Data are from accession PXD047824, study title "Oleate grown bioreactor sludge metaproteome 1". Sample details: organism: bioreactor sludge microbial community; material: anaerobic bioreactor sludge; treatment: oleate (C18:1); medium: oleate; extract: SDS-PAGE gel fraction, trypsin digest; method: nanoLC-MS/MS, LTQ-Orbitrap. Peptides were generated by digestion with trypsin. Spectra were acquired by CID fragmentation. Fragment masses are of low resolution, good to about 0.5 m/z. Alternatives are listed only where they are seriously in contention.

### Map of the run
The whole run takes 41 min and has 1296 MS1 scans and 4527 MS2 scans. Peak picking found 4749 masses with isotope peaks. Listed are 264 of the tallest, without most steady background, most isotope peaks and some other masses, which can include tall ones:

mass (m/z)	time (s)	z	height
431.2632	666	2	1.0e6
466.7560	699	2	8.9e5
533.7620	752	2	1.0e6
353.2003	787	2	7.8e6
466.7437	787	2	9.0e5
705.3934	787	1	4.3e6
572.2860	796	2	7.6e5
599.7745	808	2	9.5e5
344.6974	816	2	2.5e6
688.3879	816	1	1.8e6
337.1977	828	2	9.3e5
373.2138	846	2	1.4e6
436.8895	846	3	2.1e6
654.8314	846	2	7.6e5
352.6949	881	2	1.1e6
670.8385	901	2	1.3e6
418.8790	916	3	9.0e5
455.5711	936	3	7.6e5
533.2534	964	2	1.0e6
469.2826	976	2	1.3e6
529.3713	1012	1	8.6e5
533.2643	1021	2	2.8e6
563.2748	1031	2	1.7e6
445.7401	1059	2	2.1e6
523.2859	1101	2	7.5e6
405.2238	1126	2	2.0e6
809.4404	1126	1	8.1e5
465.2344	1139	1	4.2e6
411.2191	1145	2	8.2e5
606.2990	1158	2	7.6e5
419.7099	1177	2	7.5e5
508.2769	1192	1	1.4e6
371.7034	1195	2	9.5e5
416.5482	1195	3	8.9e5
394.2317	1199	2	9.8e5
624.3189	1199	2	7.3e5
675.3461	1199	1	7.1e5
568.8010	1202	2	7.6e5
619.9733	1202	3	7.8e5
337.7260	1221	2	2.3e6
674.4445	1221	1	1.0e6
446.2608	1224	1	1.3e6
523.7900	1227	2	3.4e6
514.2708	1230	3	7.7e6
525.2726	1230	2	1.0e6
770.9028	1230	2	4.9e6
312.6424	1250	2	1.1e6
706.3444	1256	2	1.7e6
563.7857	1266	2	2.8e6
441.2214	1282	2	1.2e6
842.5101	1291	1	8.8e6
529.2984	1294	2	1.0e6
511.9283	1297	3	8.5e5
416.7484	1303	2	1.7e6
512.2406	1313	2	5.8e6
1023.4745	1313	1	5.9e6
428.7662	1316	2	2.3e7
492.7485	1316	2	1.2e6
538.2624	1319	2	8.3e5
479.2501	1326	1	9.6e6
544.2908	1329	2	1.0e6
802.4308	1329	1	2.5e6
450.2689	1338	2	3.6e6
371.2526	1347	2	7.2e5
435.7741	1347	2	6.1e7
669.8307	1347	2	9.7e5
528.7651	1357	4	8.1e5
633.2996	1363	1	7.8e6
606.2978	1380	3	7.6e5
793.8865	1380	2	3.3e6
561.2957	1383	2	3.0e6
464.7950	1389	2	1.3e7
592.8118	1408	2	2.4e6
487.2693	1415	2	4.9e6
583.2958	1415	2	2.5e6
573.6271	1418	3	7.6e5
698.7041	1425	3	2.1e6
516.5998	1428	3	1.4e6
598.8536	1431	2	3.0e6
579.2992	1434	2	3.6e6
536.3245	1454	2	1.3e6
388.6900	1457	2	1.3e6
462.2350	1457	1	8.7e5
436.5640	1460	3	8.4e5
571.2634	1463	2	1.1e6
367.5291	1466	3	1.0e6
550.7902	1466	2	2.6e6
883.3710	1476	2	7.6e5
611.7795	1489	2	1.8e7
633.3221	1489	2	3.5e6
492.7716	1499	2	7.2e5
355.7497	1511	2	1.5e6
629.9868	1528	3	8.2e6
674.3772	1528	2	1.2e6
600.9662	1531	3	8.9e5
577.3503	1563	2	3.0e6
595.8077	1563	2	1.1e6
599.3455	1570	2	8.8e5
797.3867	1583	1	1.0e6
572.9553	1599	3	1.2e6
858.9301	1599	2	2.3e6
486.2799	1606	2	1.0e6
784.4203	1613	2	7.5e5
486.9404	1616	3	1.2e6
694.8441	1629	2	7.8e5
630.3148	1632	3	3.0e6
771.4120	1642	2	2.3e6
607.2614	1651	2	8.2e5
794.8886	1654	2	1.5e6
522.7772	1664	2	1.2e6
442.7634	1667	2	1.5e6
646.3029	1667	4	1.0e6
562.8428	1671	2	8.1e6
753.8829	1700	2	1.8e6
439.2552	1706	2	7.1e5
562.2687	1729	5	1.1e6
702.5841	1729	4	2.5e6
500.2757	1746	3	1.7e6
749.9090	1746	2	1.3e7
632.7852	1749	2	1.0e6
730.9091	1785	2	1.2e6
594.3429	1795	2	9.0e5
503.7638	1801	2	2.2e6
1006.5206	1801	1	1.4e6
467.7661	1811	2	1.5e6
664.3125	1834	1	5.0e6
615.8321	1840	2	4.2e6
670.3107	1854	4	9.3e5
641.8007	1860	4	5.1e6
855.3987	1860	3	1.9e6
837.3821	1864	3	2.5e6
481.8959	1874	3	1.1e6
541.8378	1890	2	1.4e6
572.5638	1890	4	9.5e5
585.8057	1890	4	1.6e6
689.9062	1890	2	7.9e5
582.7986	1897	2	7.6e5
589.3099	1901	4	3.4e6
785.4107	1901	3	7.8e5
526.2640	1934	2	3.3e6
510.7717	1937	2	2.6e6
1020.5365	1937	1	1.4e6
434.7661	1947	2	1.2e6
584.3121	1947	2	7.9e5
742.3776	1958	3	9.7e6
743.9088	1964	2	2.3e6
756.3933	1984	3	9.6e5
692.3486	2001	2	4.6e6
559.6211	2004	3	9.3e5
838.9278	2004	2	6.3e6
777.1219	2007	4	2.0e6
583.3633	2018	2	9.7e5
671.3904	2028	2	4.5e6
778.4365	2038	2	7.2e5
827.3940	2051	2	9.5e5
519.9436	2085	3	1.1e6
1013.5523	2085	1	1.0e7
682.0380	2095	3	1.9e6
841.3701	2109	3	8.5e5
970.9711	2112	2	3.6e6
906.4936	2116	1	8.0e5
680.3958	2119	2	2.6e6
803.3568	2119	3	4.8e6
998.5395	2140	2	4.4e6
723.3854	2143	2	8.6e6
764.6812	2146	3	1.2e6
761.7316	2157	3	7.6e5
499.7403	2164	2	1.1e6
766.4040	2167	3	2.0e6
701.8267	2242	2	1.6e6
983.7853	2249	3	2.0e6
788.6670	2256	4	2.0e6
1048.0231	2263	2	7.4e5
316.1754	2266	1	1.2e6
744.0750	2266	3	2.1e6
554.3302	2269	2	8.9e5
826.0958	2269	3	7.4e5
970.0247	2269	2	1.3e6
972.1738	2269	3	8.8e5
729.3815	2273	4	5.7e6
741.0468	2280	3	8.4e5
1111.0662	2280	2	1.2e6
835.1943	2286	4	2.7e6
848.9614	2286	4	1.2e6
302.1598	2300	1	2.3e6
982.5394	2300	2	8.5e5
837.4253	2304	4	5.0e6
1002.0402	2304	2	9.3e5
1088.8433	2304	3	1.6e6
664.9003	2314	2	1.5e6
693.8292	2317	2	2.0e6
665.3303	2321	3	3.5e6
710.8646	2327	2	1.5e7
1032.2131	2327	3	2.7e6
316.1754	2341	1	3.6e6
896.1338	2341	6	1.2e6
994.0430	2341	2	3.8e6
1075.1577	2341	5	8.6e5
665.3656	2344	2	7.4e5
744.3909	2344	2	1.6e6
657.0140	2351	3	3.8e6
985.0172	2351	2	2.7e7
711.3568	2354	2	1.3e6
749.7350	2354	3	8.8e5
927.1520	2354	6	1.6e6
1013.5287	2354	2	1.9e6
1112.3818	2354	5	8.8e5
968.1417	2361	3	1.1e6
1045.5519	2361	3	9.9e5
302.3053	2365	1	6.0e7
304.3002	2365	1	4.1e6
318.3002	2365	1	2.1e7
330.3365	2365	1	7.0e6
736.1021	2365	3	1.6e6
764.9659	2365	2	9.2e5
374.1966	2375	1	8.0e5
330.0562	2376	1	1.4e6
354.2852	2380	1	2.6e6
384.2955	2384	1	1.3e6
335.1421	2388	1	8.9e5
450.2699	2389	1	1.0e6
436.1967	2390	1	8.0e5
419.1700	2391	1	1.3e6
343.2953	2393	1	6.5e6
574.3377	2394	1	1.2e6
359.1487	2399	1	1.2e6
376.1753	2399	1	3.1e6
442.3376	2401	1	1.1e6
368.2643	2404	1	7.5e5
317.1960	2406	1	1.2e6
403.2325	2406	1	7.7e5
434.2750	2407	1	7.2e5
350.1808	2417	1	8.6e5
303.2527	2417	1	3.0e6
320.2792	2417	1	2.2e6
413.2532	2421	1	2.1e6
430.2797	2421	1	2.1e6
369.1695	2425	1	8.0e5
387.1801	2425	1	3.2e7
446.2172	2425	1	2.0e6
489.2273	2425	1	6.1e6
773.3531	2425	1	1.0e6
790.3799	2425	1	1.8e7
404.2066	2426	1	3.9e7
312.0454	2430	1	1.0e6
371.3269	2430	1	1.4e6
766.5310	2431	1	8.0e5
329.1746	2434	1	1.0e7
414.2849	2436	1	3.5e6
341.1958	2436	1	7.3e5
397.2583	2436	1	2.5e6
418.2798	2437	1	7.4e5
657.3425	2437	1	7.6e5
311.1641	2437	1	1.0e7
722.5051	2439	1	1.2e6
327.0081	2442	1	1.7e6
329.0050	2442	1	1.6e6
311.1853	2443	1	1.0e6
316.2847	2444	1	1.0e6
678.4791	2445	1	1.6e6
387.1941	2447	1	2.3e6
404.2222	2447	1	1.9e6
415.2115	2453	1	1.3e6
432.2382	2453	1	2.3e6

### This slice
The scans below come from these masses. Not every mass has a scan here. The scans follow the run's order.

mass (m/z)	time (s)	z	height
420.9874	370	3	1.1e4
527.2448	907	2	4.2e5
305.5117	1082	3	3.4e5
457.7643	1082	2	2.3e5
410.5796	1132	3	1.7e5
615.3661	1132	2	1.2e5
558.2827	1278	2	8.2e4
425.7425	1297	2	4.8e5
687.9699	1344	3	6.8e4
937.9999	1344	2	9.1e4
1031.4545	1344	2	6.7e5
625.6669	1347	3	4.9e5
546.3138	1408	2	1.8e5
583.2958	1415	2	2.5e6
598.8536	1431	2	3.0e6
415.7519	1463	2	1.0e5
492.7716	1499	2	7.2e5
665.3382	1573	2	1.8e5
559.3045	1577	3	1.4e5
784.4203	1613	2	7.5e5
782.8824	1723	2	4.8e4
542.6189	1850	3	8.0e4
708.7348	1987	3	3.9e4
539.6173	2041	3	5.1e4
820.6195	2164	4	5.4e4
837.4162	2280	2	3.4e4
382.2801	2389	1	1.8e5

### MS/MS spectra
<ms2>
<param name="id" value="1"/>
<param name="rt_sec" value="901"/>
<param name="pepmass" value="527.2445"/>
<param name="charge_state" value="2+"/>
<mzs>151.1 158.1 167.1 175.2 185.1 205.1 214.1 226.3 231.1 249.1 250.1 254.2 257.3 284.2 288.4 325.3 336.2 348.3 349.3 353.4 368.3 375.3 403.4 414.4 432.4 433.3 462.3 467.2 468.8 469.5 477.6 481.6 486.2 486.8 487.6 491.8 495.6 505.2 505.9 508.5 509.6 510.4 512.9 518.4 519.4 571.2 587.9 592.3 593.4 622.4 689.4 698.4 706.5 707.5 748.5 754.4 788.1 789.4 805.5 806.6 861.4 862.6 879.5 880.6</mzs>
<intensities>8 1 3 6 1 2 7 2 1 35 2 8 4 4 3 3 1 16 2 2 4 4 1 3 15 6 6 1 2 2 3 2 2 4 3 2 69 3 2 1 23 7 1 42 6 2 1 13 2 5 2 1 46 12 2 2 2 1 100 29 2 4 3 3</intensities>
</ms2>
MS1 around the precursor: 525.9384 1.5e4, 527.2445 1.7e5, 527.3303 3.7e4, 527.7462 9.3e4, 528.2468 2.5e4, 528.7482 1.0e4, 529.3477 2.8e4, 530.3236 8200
Peptide matches:
#1 TM[+15.9949]VNC[+57.0215]GSLR [99%]
Assignments:
| m/z | ion |
|---|---|
| 805.5 | y7 |
| 706.5 | y6 |
| 518.4 | prec-H2O++ |
| 249.1 | b2 |
| 806.6 | y7 isotope |
| 348.3 | b3 |
| 432.4 | y4 |
| 592.3 | y5 |
| 707.5 | y6 isotope |
| 462.3 | b4 |
| 175.2 | y1 |
| 433.3 | y4 isotope |
| 622.4 | b5 |
| 375.3 | y3 |
| 414.4 | y4-H2O |
| 288.4 | y2 |
| 879.5 | b8 |
| 593.4 | y5 isotope |

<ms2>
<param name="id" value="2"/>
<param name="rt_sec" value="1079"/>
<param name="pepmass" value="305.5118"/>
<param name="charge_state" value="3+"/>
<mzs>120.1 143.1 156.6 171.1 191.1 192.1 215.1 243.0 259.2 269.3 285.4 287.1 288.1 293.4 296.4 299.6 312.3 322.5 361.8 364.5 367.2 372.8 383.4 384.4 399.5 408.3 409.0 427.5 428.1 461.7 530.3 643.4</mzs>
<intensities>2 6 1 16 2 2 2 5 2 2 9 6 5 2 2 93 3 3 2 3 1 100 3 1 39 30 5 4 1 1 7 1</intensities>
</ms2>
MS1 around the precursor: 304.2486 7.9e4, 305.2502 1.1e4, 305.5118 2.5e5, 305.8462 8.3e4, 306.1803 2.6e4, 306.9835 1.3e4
Peptide matches:
#1 VATIFAHR [99%]
Assignments:
| m/z | ion |
|---|---|
| 372.8 | y6++ |
| 299.6 | prec-H2O+++ |
| 399.5 | y7-H2O++ |
| 408.3 | y7++ |
| 171.1 | b2 |
| 530.3 | y4 |
| 143.1 | a2 |
| 322.5 | y5++ |
| 312.3 | y2 |
| 383.4 | y3 |
| 361.8 | b7-H2O++ |
| 293.4 | b6-H2O++ |
| 643.4 | y5 |

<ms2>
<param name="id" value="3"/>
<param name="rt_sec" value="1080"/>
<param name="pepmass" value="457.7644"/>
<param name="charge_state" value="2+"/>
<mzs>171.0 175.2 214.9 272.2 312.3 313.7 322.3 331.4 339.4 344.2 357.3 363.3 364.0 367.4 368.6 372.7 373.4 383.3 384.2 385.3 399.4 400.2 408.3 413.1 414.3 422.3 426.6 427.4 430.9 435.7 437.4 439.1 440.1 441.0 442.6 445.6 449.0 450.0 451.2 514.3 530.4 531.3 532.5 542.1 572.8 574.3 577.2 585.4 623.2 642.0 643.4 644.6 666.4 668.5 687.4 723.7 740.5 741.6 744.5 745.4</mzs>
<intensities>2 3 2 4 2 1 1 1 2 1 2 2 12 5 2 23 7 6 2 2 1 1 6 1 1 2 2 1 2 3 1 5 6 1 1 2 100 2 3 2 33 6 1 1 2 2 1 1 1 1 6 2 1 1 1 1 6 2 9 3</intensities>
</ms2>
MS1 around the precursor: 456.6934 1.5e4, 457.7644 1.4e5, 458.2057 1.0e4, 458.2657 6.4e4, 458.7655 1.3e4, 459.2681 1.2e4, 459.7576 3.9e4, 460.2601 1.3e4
The same neutral mass as scan 2, in a different charge state and at about the same time. Shared peaks include scan 2's y2, y3, y4, y5, y6++ and y7++.
Peptide matches:
#1 VATIFAHR [99%]
Assignments:
| m/z | ion |
|---|---|
| 449.0 | prec-H2O++ |
| 530.4 | y4 |
| 372.7 | y6++ |
| 364.0 | y6-H2O++ |
| 744.5 | y6 |
| 383.3 | y3 |
| 531.3 | y4 isotope |
| 740.5 | b7 |
| 643.4 | y5 |
| 408.3 | y7++ |
| 367.4 | b4-H2O |
| 272.2 | b3 |
| 175.2 | y1 |
| 745.4 | y6 isotope |
| 312.3 | y2 |
| 385.3 | b4 |
| 741.6 | b7 isotope |
| 384.2 | y3 isotope |
| 644.6 | y5 isotope |

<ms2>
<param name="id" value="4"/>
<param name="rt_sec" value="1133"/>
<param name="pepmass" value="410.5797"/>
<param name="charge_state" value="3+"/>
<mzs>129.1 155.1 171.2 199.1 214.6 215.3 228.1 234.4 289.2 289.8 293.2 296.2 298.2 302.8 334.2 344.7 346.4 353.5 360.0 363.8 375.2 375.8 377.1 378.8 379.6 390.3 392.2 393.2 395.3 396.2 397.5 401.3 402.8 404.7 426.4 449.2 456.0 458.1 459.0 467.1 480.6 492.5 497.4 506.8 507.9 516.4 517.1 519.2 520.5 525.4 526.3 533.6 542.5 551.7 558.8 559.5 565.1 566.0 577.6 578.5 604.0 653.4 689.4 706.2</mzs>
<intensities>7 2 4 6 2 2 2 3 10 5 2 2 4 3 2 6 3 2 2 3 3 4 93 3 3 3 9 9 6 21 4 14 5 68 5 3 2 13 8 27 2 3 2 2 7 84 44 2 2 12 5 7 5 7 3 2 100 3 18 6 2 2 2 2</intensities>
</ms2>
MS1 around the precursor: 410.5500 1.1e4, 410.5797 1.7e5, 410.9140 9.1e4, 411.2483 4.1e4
Peptide matches:
#1 TPVQVKPGIYK [99%]
Assignments:
| m/z | ion |
|---|---|
| 565.1 | y10++ |
| 377.1 | y10+++ |
| 516.4 | y9++ |
| 467.1 | y8++ |
| 577.6 | y5 |
| 525.4 | b5 |
| 289.2 | y5++ |
| 199.1 | b2 |
| 578.5 | y5 isotope |
| 526.3 | b5 isotope |
| 426.4 | b4 |
| 542.5 | b10++ |
| 171.2 | a2 |
| 375.8 | b7++ |
| 298.2 | b3 |
| 653.4 | b6 |

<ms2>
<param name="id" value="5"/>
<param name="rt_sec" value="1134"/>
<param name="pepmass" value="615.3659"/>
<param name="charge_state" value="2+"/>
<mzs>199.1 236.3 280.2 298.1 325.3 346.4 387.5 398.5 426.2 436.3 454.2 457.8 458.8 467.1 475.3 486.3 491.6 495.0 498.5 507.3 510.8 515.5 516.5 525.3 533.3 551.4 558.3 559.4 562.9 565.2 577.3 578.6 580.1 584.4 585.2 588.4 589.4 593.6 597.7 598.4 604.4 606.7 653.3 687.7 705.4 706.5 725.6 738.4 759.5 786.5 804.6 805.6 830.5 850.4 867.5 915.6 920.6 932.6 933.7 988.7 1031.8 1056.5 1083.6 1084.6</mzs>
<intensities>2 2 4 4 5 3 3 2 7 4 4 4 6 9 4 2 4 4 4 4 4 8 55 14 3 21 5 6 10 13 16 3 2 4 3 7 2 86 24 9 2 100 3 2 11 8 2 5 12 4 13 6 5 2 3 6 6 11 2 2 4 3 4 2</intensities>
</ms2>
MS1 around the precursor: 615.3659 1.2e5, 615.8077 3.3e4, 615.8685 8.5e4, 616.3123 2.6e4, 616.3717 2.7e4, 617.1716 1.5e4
Same neutral mass as scan 4, in a different charge state and at about the same time. Shared peaks include that scan's b2, b3, b4, b5, y5, y8++, y9++ and y10++.
Peptide matches:
#1 TPVQVKPGIYK [99%]
Assignments:
| m/z | ion |
|---|---|
| 606.7 | prec-H2O++ |
| 516.5 | y9++ |
| 577.3 | y5 |
| 525.3 | b5 |
| 565.2 | y10++ |
| 804.6 | y7 |
| 705.4 | y6 |
| 932.6 | y8 |
| 467.1 | y8++ |
| 426.2 | b4 |
| 805.6 | y7 isotope |
| 920.6 | b9 |
| 1083.6 | b10 |
| 786.5 | y7-H2O |
| 280.2 | b3-H2O |
| 298.1 | b3 |
| 507.3 | b5-H2O |
| 933.7 | y8 isotope |
| 1084.6 | b10 isotope |
| 199.1 | b2 |

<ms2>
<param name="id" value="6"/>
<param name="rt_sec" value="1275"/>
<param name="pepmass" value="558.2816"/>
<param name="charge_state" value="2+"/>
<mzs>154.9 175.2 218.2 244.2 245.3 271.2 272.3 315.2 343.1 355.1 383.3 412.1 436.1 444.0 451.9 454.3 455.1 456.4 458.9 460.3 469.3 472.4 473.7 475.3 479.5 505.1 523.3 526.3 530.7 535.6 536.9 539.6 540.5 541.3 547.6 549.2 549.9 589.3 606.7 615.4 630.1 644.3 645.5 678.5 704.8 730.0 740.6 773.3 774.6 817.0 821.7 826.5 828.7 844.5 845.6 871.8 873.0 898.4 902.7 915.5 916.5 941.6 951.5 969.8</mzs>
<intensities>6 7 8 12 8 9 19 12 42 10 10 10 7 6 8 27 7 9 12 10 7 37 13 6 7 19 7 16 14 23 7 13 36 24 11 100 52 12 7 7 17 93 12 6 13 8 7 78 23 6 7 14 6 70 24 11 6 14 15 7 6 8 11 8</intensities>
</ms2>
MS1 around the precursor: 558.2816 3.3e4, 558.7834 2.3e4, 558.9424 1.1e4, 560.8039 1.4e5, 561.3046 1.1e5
Peptide matches:
#1 DGVAESPELAK [99%]
Assignments:
| m/z | ion |
|---|---|
| 549.2 | prec-H2O++ |
| 644.3 | y6 |
| 773.3 | y7 |
| 844.5 | y8 |
| 343.1 | b4 |
| 472.4 | y9++ or b5 |
| 454.3 | b5-H2O |
| 845.6 | y8 isotope |
| 272.3 | b3 |
| 826.5 | y8-H2O |
| 898.4 | b9 |
| 244.2 | a3 |
| 645.5 | y6 isotope |
| 315.2 | a4 |
| 951.5 | b10-H2O |
| 460.3 | y4 |
| 218.2 | y2 |
| 455.1 | b5-H2O isotope |

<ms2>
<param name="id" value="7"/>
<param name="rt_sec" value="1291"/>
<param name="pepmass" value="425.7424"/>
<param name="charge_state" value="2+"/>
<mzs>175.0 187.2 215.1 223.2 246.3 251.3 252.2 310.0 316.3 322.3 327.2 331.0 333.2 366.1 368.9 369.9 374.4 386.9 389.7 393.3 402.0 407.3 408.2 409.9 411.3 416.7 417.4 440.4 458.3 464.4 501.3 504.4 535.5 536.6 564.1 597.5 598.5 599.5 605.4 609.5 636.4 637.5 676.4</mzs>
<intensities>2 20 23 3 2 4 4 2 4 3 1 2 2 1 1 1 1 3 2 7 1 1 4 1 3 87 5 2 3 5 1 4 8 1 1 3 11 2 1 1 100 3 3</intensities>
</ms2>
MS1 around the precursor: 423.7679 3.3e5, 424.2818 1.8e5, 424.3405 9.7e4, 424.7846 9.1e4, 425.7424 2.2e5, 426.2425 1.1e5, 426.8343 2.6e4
Peptide matches:
#1 TITAAFAR [99%]
Assignments:
| m/z | ion |
|---|---|
| 636.4 | y6 |
| 416.7 | prec-H2O++ |
| 215.1 | b2 |
| 187.2 | a2 |
| 535.5 | y5 |
| 393.3 | y3 |
| 464.4 | y4 |
| 316.3 | b3 |
| 458.3 | b5 |
| 637.5 | y6 isotope |
| 676.4 | b7 |
| 246.3 | y2 |
| 536.6 | y5 isotope |

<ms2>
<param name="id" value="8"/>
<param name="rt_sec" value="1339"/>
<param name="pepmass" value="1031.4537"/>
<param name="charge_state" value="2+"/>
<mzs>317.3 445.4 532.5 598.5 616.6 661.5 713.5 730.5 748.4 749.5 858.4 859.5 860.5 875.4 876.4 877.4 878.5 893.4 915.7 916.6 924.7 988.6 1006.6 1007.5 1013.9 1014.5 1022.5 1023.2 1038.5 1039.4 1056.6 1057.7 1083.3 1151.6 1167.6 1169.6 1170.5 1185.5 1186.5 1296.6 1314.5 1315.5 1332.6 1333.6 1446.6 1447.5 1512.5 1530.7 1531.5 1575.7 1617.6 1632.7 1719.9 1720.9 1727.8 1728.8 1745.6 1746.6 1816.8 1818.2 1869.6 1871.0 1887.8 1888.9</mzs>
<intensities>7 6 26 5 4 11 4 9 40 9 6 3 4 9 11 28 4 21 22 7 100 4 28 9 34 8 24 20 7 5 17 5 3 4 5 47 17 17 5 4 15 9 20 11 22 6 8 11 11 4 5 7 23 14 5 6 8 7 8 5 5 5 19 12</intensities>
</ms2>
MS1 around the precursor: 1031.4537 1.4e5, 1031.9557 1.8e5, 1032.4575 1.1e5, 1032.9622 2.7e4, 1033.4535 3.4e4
Peptide matches:
#1 TIQSGENYYEESESQAAR [99%]
Assignments:
| m/z | ion |
|---|---|
| 924.7 | y16++ |
| 1169.6 | y10 |
| 748.4 | y7 |
| 1006.6 | y9 |
| 877.4 | y8 |
| 532.5 | y5 |
| 1022.5 | prec-H2O++ |
| 1719.9 | y15 |
| 1446.6 | y12 |
| 915.7 | y16-H2O++ |
| 893.4 | b8 |
| 1332.6 | y11 |
| 1887.8 | b17 |
| 1056.6 | b9 |
| 1185.5 | b10 |
| 1170.5 | y10 isotope |
| 1314.5 | b11 |
| 1720.9 | y15 isotope |
| 1888.9 | b17 isotope |
| 1531.5 | b13 isotope |
| 876.4 | b8-NH3 |
| 661.5 | y6 |
| 1333.6 | y11 isotope |
| 1530.7 | b13 |
| 1007.5 | y9 isotope |
| 749.5 | y7 isotope |
| 1315.5 | b11 isotope |
| 875.4 | b8-H2O |
| 730.5 | b7 |
| 1745.6 | b15 |
| 1512.5 | b13-H2O |
| 1816.8 | b16 |
| 1632.7 | y14 |
| 317.3 | y3 |
| 1746.6 | b15 isotope |
| 1038.5 | b9-H2O |
| 1447.5 | y12 isotope |
| 445.4 | y4 |
| 1617.6 | b14 |
| 1727.8 | b15-H2O |
| 598.5 | b6-H2O |
| 1057.7 | b9 isotope |
| 1186.5 | b10 isotope |
| 1167.6 | b10-H2O |
| 1871.0 | b17-NH3 |
| 1575.7 | y13 |
| 1296.6 | b11-H2O |
| 878.5 | y8 isotope |
| 988.6 | y9-H2O |
| 1151.6 | y10-H2O |
| 713.5 | b7-NH3 |

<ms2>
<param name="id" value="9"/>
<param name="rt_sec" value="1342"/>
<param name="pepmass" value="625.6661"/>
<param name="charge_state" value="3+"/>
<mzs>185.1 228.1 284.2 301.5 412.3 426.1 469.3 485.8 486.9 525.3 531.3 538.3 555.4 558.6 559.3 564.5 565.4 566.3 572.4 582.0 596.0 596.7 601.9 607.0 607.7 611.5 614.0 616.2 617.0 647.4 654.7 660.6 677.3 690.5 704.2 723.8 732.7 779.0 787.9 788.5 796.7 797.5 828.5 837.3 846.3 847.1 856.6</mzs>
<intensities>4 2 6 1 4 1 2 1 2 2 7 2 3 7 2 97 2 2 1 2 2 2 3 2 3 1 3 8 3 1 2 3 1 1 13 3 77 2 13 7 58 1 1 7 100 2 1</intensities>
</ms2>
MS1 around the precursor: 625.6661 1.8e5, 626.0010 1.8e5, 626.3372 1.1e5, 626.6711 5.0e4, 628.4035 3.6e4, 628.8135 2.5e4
Peptide matches:
#1 AIVQGSEDQEKYPIVAK [99%]
Assignments:
| m/z | ion |
|---|---|
| 846.3 | y15++ |
| 564.5 | y15+++ |
| 732.7 | y13++ |
| 796.7 | y14++ |
| 704.2 | y12++ |
| 787.9 | y14-NH3++ or y14-H2O++ |
| 284.2 | b3 |
| 185.1 | b2 |
| 660.6 | y11++ |
| 469.3 | b5 |

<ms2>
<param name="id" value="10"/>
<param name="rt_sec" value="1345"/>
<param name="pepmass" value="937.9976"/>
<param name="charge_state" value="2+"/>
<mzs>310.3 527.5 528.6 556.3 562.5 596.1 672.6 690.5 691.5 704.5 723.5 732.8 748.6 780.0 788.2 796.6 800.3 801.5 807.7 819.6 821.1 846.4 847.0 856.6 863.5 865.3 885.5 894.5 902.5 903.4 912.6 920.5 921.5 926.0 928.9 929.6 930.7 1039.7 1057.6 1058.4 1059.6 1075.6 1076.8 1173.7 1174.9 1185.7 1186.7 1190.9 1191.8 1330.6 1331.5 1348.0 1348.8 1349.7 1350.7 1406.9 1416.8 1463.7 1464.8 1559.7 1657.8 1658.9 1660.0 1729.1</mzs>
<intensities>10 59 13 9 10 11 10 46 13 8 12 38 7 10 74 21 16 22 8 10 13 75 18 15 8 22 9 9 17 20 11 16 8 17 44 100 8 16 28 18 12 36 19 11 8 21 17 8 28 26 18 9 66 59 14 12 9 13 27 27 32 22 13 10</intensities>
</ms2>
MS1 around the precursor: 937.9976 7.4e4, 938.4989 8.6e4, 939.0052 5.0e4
The same neutral mass as scan 9, in a different charge state and at about the same time. Shared peaks include that scan's y13++, y14++ and y15++.
Peptide matches:
#1 AIVQGSEDQEKYPIVAK [99%]
Assignments:
| m/z | ion |
|---|---|
| 846.4 | y15++ |
| 1348.8 | b12 |
| 1349.7 | b12 isotope |
| 527.5 | y5 |
| 690.5 | y6 |
| 928.9 | prec-H2O++ |
| 732.8 | y13++ |
| 1075.6 | y9 |
| 1657.8 | b15 |
| 1057.6 | b10 |
| 1658.9 | b15 isotope |
| 801.5 | y7-NH3 |
| 865.3 | b16++ |
| 1185.7 | b11 |
| 796.6 | y14++ |
| 1058.4 | b10 isotope |
| 1186.7 | b11 isotope |
| 902.5 | y16++ |
| 1039.7 | b10-H2O |
| 1463.7 | y13 |
| 528.6 | y5 isotope |
| 691.5 | y6 isotope |
| 723.5 | b13++ or y13-H2O++ |
| 1406.9 | y12 |
| 1173.7 | y10-NH3 |
| 596.1 | y10++ |
| 1729.1 | b16 |
| 780.0 | b14++ |
| 672.6 | y6-H2O |
| 556.3 | b6 |
| 1190.9 | y10 |

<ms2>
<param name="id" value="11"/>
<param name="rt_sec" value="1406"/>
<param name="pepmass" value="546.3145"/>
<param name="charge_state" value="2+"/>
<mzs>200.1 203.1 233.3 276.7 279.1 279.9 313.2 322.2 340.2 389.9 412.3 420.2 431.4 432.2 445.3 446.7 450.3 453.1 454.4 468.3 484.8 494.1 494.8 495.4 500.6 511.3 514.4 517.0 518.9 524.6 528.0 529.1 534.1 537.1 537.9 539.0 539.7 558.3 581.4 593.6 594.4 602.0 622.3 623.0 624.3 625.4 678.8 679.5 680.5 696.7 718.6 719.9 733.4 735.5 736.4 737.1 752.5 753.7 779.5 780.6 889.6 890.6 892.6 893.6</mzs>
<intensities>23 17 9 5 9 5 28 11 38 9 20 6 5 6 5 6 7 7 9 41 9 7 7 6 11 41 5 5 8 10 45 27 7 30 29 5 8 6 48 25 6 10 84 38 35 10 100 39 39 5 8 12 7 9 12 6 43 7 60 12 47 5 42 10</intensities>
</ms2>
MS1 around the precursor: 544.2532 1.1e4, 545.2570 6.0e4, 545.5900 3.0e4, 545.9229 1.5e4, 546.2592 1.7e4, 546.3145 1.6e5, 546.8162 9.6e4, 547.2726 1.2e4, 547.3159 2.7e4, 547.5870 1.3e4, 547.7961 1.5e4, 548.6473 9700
Peptide matches:
#1 AQIVVLQHPS [99%]
Assignments:
| m/z | ion |
|---|---|
| 779.5 | y7 |
| 581.4 | y5 |
| 889.6 | b8 |
| 752.5 | b7 |
| 892.6 | y8 |
| 468.3 | y4 |
| 511.3 | b5 |
| 680.5 | y6 |
| 340.2 | y3 |
| 624.3 | b6 |
| 313.2 | b3 |
| 200.1 | b2 |
| 412.3 | b4 |
| 203.1 | y2 |
| 780.6 | y7 isotope |
| 322.2 | y3-H2O |
| 625.4 | b6 isotope |
| 893.6 | y8 isotope |
| 735.5 | b7-NH3 |
| 450.3 | y4-H2O |
| 753.7 | b7 isotope |
| 890.6 | b8 isotope |

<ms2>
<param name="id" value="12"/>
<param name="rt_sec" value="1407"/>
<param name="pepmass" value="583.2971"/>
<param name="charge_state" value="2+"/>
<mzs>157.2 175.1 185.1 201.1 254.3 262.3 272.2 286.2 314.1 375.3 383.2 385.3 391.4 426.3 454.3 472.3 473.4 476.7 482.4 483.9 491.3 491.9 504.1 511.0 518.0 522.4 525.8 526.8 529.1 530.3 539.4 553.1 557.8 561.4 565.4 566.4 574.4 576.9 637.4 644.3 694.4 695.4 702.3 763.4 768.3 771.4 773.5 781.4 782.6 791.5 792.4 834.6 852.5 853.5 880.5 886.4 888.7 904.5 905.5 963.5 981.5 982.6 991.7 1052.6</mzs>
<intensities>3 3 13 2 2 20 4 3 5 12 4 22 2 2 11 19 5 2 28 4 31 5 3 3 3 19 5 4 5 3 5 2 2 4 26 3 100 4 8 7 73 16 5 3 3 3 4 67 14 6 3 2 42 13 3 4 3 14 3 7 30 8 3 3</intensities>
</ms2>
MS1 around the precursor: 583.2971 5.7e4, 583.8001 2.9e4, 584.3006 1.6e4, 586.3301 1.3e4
Peptide matches:
#1 LAEASGDFISR [99%]
Assignments:
| m/z | ion |
|---|---|
| 574.4 | prec-H2O++ |
| 694.4 | y6 |
| 781.4 | y7 |
| 852.5 | y8 |
| 491.3 | y9++ |
| 981.5 | y9 |
| 482.4 | y9-H2O++ |
| 385.3 | b4 |
| 262.3 | y2 |
| 472.3 | b5 |
| 522.4 | y4 |
| 695.4 | y6 isotope |
| 782.6 | y7 isotope |
| 904.5 | b9 |
| 185.1 | b2 |
| 853.5 | y8 isotope |
| 375.3 | y3 |
| 454.3 | b5-H2O |
| 637.4 | y5 |
| 982.6 | y9 isotope |
| 644.3 | b7 |
| 791.5 | b8 |
| 473.4 | b5 isotope |
| 286.2 | a3 |
| 905.5 | b9 isotope |
| 792.4 | b8 isotope |
| 175.1 | y1 |
| 1052.6 | y10 |

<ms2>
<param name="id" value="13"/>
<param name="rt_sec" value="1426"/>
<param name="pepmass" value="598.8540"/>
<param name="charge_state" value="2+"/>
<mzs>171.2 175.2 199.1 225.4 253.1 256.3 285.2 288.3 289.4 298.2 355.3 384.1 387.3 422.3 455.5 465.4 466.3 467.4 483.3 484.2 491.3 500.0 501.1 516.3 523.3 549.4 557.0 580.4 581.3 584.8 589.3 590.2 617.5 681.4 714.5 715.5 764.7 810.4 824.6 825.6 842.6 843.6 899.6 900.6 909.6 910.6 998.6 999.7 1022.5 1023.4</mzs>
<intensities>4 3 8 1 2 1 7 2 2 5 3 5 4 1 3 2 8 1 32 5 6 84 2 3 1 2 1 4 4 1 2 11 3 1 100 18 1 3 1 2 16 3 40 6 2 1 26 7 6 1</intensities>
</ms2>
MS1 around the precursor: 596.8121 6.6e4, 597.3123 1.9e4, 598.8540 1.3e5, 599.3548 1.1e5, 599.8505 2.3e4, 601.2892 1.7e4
Peptide matches:
#1 VVVGQPTEVIR [99%]
Assignments:
| m/z | ion |
|---|---|
| 714.5 | y6 |
| 500.0 | y9++ |
| 899.6 | y8 |
| 483.3 | b5 |
| 998.6 | y9 |
| 715.5 | y6 isotope |
| 842.6 | y7 |
| 590.2 | prec-H2O++ |
| 199.1 | b2 |
| 466.3 | b5-NH3 |
| 999.7 | y9 isotope |
| 900.6 | y8 isotope |
| 1022.5 | b10 |
| 484.2 | b5 isotope |
| 298.2 | b3 |
| 387.3 | y3 |
| 580.4 | b6 |
| 171.2 | a2 |
| 355.3 | b4 |
| 175.2 | y1 |
| 516.3 | y4 |
| 617.5 | y5 |
| 810.4 | b8 |
| 843.6 | y7 isotope |
| 288.3 | y2 |
| 549.4 | y10++ |
| 909.6 | b9 |
| 910.6 | b9 isotope |
| 1023.4 | b10 isotope |
| 681.4 | b7 |
| 467.4 | b5-NH3 isotope |

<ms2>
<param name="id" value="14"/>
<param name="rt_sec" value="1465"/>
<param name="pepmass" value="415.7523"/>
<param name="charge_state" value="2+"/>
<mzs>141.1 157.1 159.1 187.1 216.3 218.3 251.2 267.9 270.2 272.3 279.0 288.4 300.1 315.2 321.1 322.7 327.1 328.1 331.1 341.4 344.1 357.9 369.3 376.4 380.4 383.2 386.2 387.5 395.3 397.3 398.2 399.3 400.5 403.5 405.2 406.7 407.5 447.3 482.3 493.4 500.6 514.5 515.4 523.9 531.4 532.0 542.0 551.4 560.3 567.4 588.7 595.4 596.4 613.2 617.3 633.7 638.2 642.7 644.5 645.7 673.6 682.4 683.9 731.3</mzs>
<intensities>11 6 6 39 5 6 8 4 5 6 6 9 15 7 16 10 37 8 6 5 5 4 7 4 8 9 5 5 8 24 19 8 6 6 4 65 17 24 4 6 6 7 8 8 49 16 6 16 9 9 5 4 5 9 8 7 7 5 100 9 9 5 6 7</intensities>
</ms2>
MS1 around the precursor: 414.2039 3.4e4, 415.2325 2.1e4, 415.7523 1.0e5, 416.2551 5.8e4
Peptide matches:
#1 GEISLLAK [98%]
Assignments:
| m/z | ion |
|---|---|
| 644.5 | y6 |
| 406.7 | prec-H2O++ |
| 531.4 | y5 |
| 187.1 | b2 |
| 300.1 | b3 |
| 322.7 | y6++ |
| 613.2 | b6 |
| 645.7 | y6 isotope |
| 369.3 | b4-H2O |
| 159.1 | a2 |
| 218.3 | y2 |
| 272.3 | a3 |
| 482.3 | b5-H2O |

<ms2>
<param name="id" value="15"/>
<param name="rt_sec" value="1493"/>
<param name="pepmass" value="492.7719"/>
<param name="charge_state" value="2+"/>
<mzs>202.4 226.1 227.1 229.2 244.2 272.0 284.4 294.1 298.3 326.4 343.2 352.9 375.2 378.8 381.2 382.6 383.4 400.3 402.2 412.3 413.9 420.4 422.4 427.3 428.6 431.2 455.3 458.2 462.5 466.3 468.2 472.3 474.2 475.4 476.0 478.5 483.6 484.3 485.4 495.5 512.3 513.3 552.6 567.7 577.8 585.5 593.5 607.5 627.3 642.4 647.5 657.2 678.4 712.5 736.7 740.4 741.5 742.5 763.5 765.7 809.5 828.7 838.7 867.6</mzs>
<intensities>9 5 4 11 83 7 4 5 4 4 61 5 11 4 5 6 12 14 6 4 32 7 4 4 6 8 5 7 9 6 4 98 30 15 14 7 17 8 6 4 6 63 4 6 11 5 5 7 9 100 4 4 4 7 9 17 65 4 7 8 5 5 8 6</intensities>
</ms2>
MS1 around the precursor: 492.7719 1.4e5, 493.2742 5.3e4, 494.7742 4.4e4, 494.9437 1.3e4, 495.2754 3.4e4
Peptide matches:
#1 DQVGIPLDK [99%]
Assignments:
| m/z | ion |
|---|---|
| 642.4 | y6 |
| 472.3 | y4 |
| 244.2 | b2 |
| 741.5 | y7 |
| 513.3 | b5 |
| 343.2 | b3 |
| 400.3 | b4 |
| 375.2 | y3 |
| 455.3 | y4-NH3 |
| 226.1 | b2-H2O |
| 593.5 | b6-NH3 |
| 742.5 | y7 isotope |

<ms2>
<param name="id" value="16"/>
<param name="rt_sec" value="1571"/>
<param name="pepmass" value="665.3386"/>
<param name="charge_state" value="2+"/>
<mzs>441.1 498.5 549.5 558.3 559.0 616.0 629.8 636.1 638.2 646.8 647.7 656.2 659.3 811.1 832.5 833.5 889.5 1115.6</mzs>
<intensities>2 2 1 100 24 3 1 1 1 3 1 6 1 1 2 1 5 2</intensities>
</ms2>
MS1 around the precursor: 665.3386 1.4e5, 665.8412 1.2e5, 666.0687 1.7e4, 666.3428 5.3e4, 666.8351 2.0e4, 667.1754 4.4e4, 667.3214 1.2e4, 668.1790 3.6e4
Peptide matches:
#1 VDPEGPQFAIEK [90%]
Assignments:
| m/z | ion |
|---|---|
| 558.3 | y10++ |
| 656.2 | prec-H2O++ |
| 889.5 | y8 |
| 616.0 | y11++ |
| 1115.6 | y10 |
| 498.5 | b5 |

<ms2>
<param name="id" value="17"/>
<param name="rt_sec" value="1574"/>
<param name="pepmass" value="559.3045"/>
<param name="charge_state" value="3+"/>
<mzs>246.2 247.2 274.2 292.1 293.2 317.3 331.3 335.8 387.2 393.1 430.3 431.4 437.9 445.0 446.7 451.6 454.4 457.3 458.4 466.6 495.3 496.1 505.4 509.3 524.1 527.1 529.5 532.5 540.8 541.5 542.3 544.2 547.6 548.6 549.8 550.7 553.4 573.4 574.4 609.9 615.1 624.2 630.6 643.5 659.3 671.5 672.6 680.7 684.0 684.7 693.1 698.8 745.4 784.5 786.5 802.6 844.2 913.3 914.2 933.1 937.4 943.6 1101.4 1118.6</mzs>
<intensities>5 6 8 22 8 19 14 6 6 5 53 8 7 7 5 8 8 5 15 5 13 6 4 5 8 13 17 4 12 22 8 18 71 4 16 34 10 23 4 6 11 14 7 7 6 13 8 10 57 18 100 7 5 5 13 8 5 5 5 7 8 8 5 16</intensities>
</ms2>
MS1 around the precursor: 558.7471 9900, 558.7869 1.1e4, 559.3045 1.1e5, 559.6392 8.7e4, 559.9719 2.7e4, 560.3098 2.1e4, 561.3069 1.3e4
Peptide matches:
#1 YKPGISVEDGTVLAAR [99%]
Assignments:
| m/z | ion |
|---|---|
| 693.1 | y14++ |
| 684.0 | y14-H2O++ |
| 430.3 | y4 |
| 292.1 | b2 |
| 541.5 | b5-H2O |
| 317.3 | y3 |
| 529.5 | y5 |
| 624.2 | b12++ |
| 671.5 | b13-H2O++ |
| 495.3 | b9++ |
| 615.1 | b12-H2O++ |
| 680.7 | b13++ |
| 553.4 | prec-H2O+++ |
| 524.1 | b10++ |
| 274.2 | b2-H2O |
| 802.6 | y8 |
| 431.4 | y4 isotope |
| 437.9 | b8++ |
| 630.6 | y6 |
| 466.6 | y9++ |
| 745.4 | b7 |
| 246.2 | y2 |

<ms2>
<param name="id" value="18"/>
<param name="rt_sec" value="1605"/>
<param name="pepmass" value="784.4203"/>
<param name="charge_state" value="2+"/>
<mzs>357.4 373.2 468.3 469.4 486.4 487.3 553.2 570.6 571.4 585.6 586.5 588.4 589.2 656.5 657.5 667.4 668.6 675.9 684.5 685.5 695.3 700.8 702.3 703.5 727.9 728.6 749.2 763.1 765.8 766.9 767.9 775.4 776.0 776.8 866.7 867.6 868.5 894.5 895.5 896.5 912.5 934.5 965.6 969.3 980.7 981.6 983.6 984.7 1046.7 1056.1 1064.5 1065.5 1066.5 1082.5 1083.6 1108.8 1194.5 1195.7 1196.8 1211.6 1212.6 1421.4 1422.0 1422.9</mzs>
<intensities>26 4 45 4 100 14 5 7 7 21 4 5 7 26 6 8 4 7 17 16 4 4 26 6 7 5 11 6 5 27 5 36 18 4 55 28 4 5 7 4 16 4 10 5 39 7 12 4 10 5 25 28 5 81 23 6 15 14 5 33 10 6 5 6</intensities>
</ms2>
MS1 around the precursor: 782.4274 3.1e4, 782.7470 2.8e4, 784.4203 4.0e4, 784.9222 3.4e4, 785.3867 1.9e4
Peptide matches:
#1 ISGDSQNPIAVEPIK [99%]
Assignments:
| m/z | ion |
|---|---|
| 486.4 | y4 |
| 1082.5 | b11 |
| 866.7 | y8 |
| 980.7 | y9 |
| 775.4 | prec-H2O++ |
| 1211.6 | b12 |
| 867.6 | y8 isotope |
| 702.3 | b7 |
| 357.4 | y3 |
| 656.5 | y6 |
| 1083.6 | b11 isotope |
| 585.6 | y5 |
| 684.5 | y13++ or b7-H2O |
| 912.5 | b9 |
| 1195.7 | y11 |
| 487.3 | y4 isotope |
| 983.6 | b10 |
| 965.6 | b10-H2O |
| 1212.6 | b12 isotope |
| 895.5 | b9-NH3 |
| 727.9 | y14++ |
| 981.6 | y9 isotope |
| 657.5 | y6 isotope |
| 1108.8 | y10 |
| 894.5 | b9-H2O |
| 588.4 | b6 |
| 1196.8 | y11 isotope |
| 896.5 | b9-NH3 isotope |
| 373.2 | b4 |
| 984.7 | b10 isotope |
| 586.5 | y5 isotope |

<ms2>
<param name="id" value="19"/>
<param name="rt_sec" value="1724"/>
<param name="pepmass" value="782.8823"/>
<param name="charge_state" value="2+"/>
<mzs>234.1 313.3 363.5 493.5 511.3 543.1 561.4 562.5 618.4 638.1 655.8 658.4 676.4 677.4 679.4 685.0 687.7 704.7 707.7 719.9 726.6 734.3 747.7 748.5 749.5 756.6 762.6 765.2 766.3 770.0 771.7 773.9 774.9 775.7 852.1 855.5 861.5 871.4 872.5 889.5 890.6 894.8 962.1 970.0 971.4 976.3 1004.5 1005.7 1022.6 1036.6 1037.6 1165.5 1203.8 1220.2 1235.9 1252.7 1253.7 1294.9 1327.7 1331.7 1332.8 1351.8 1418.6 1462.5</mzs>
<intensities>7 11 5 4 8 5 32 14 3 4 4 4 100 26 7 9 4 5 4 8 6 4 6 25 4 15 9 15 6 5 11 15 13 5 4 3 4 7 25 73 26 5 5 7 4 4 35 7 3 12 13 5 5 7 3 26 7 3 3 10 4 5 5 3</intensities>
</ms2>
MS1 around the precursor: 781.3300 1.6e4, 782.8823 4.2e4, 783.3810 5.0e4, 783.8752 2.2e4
Peptide matches:
#1 NVVSEFNVDPTESK [99%]
Assignments:
| m/z | ion |
|---|---|
| 676.4 | y6 or b6 |
| 889.5 | y8 |
| 1004.5 | b9 |
| 561.4 | y5 |
| 890.6 | y8 isotope |
| 1252.7 | y11 |
| 872.5 | b8-NH3 or y8-NH3 |
| 773.9 | prec-H2O++ |
| 562.5 | y5 isotope |
| 1036.6 | y9 |
| 313.3 | b3 |
| 1331.7 | b12 |
| 511.3 | b5-H2O |
| 1005.7 | b9 isotope |
| 1253.7 | y11 isotope |
| 234.1 | y2 |
| 1351.8 | y12 |
| 1418.6 | b13 |
| 1332.8 | b12 isotope |
| 861.5 | a8 |

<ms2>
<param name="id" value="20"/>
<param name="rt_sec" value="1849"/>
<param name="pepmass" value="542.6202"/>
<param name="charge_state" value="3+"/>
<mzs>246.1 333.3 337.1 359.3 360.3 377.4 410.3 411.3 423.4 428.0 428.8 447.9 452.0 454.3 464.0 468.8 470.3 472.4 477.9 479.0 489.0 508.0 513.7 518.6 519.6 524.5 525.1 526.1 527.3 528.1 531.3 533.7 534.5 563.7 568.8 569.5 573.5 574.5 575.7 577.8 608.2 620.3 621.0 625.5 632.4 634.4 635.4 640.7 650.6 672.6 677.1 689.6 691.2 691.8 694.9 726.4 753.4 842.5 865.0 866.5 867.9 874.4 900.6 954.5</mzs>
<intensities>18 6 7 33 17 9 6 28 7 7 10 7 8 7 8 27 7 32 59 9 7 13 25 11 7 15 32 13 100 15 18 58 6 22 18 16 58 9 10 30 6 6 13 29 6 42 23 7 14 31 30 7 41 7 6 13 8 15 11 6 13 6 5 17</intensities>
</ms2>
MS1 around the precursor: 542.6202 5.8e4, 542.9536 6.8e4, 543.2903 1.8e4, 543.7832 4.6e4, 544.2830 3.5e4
Peptide matches:
#1 GSHGWSGEGVVTLIAR [99%]
Assignments:
| m/z | ion |
|---|---|
| 527.3 | b11++ |
| 477.9 | b10++ |
| 573.5 | y5 |
| 634.4 | b13++ |
| 691.2 | b14++ |
| 359.3 | y3 |
| 525.1 | b5 |
| 472.4 | y4 |
| 672.6 | y6 |
| 577.8 | b12++ |
| 625.5 | b13-H2O++ |
| 468.8 | b10-H2O++ |
| 568.8 | b12-H2O++ |
| 246.1 | y2 |
| 954.5 | b10 |
| 508.0 | y10++ |
| 526.1 | b5 isotope |
| 726.4 | b15++ |
| 574.5 | y5 isotope |
| 454.3 | y4-H2O |

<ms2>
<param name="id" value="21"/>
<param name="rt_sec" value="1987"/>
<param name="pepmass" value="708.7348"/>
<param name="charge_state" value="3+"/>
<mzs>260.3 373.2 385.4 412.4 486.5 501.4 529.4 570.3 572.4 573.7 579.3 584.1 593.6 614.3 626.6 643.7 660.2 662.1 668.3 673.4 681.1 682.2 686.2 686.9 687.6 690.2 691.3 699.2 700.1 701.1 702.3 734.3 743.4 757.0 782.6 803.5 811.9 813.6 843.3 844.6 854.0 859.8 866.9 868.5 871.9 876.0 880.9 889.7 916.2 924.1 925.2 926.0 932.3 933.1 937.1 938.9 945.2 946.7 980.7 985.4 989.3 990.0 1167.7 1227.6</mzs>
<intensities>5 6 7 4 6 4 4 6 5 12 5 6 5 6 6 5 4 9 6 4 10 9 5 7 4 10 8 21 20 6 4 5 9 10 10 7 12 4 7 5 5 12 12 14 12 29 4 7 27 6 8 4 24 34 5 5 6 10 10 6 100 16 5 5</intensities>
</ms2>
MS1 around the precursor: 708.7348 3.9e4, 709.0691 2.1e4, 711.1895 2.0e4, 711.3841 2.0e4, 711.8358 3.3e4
Peptide matches:
#1 GDTVKPGQAIGEVQEQLLIK selected as M+1 [98%]
Assignments:
| m/z | ion |
|---|---|
| 989.3 | b19++ |
| 876.0 | y16++ or b17++ |
| 932.3 | b18++ |
| 866.9 | b17-H2O++ or y16-H2O++ |
| 811.9 | y15++ |
| 662.1 | y12-H2O++ |
| 743.4 | y6 |
| 614.3 | y5 |
| 260.3 | y2 |
| 501.4 | b5 |

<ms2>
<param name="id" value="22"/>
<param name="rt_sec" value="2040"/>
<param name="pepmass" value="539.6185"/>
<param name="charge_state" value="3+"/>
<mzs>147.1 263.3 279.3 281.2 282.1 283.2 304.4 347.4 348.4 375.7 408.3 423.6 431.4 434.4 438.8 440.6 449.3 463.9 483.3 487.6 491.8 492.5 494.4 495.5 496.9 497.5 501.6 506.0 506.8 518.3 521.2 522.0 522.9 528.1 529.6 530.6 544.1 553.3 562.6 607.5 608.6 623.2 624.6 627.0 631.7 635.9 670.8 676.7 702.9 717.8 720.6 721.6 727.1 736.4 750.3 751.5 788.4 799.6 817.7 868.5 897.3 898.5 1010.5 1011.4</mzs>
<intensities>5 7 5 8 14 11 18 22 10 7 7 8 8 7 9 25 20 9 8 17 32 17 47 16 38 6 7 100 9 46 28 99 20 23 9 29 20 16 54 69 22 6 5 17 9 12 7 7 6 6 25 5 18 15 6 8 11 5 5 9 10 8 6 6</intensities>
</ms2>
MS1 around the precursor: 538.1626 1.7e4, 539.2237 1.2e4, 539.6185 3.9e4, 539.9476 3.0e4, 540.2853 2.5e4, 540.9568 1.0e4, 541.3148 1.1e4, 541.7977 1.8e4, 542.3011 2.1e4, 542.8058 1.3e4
Peptide matches:
#1 TAHLPDDM[+15.9949]LLFSIK [99%]
Assignments:
| m/z | ion |
|---|---|
| 506.0 | b9++ |
| 607.5 | y5 |
| 562.6 | b10++ |
| 494.4 | y4 |
| 496.9 | b9-H2O++ |
| 491.8 | y8++ |
| 440.6 | b8-H2O++ |
| 720.6 | y6 |
| 608.6 | y5 isotope |
| 347.4 | y3 |
| 449.3 | b8++ |
| 304.4 | y5++ |
| 727.1 | b13-H2O++ |
| 627.0 | b11-H2O++ |
| 495.5 | y4 isotope |
| 282.1 | a3 |
| 635.9 | b11++ |
| 897.3 | b8 |
| 375.7 | b7++ |
| 434.4 | y7++ |
| 750.3 | b7 |
| 1010.5 | b9 |
| 721.6 | y6 isotope |
| 147.1 | y1 |

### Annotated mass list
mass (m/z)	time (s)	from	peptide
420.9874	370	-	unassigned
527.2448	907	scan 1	TM[+15.9949]VNC[+57.0215]GSLR
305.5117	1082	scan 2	VATIFAHR
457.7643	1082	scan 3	VATIFAHR
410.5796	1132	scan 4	TPVQVKPGIYK
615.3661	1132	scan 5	TPVQVKPGIYK
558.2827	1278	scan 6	DGVAESPELAK
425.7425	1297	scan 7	TITAAFAR
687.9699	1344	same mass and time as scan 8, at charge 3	TIQSGENYYEESESQAAR
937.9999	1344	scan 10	AIVQGSEDQEKYPIVAK
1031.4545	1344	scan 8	TIQSGENYYEESESQAAR
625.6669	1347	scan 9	AIVQGSEDQEKYPIVAK
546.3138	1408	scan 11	AQIVVLQHPS
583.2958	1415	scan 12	LAEASGDFISR
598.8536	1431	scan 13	VVVGQPTEVIR
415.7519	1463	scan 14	GEISLLAK
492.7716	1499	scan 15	DQVGIPLDK
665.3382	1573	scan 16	VDPEGPQFAIEK
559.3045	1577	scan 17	YKPGISVEDGTVLAAR
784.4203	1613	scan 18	ISGDSQNPIAVEPIK
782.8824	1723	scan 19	NVVSEFNVDPTESK
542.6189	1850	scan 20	GSHGWSGEGVVTLIAR
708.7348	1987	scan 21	GDTVKPGQAIGEVQEQLLIK selected as M+1
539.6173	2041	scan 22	TAHLPDDM[+15.9949]LLFSIK
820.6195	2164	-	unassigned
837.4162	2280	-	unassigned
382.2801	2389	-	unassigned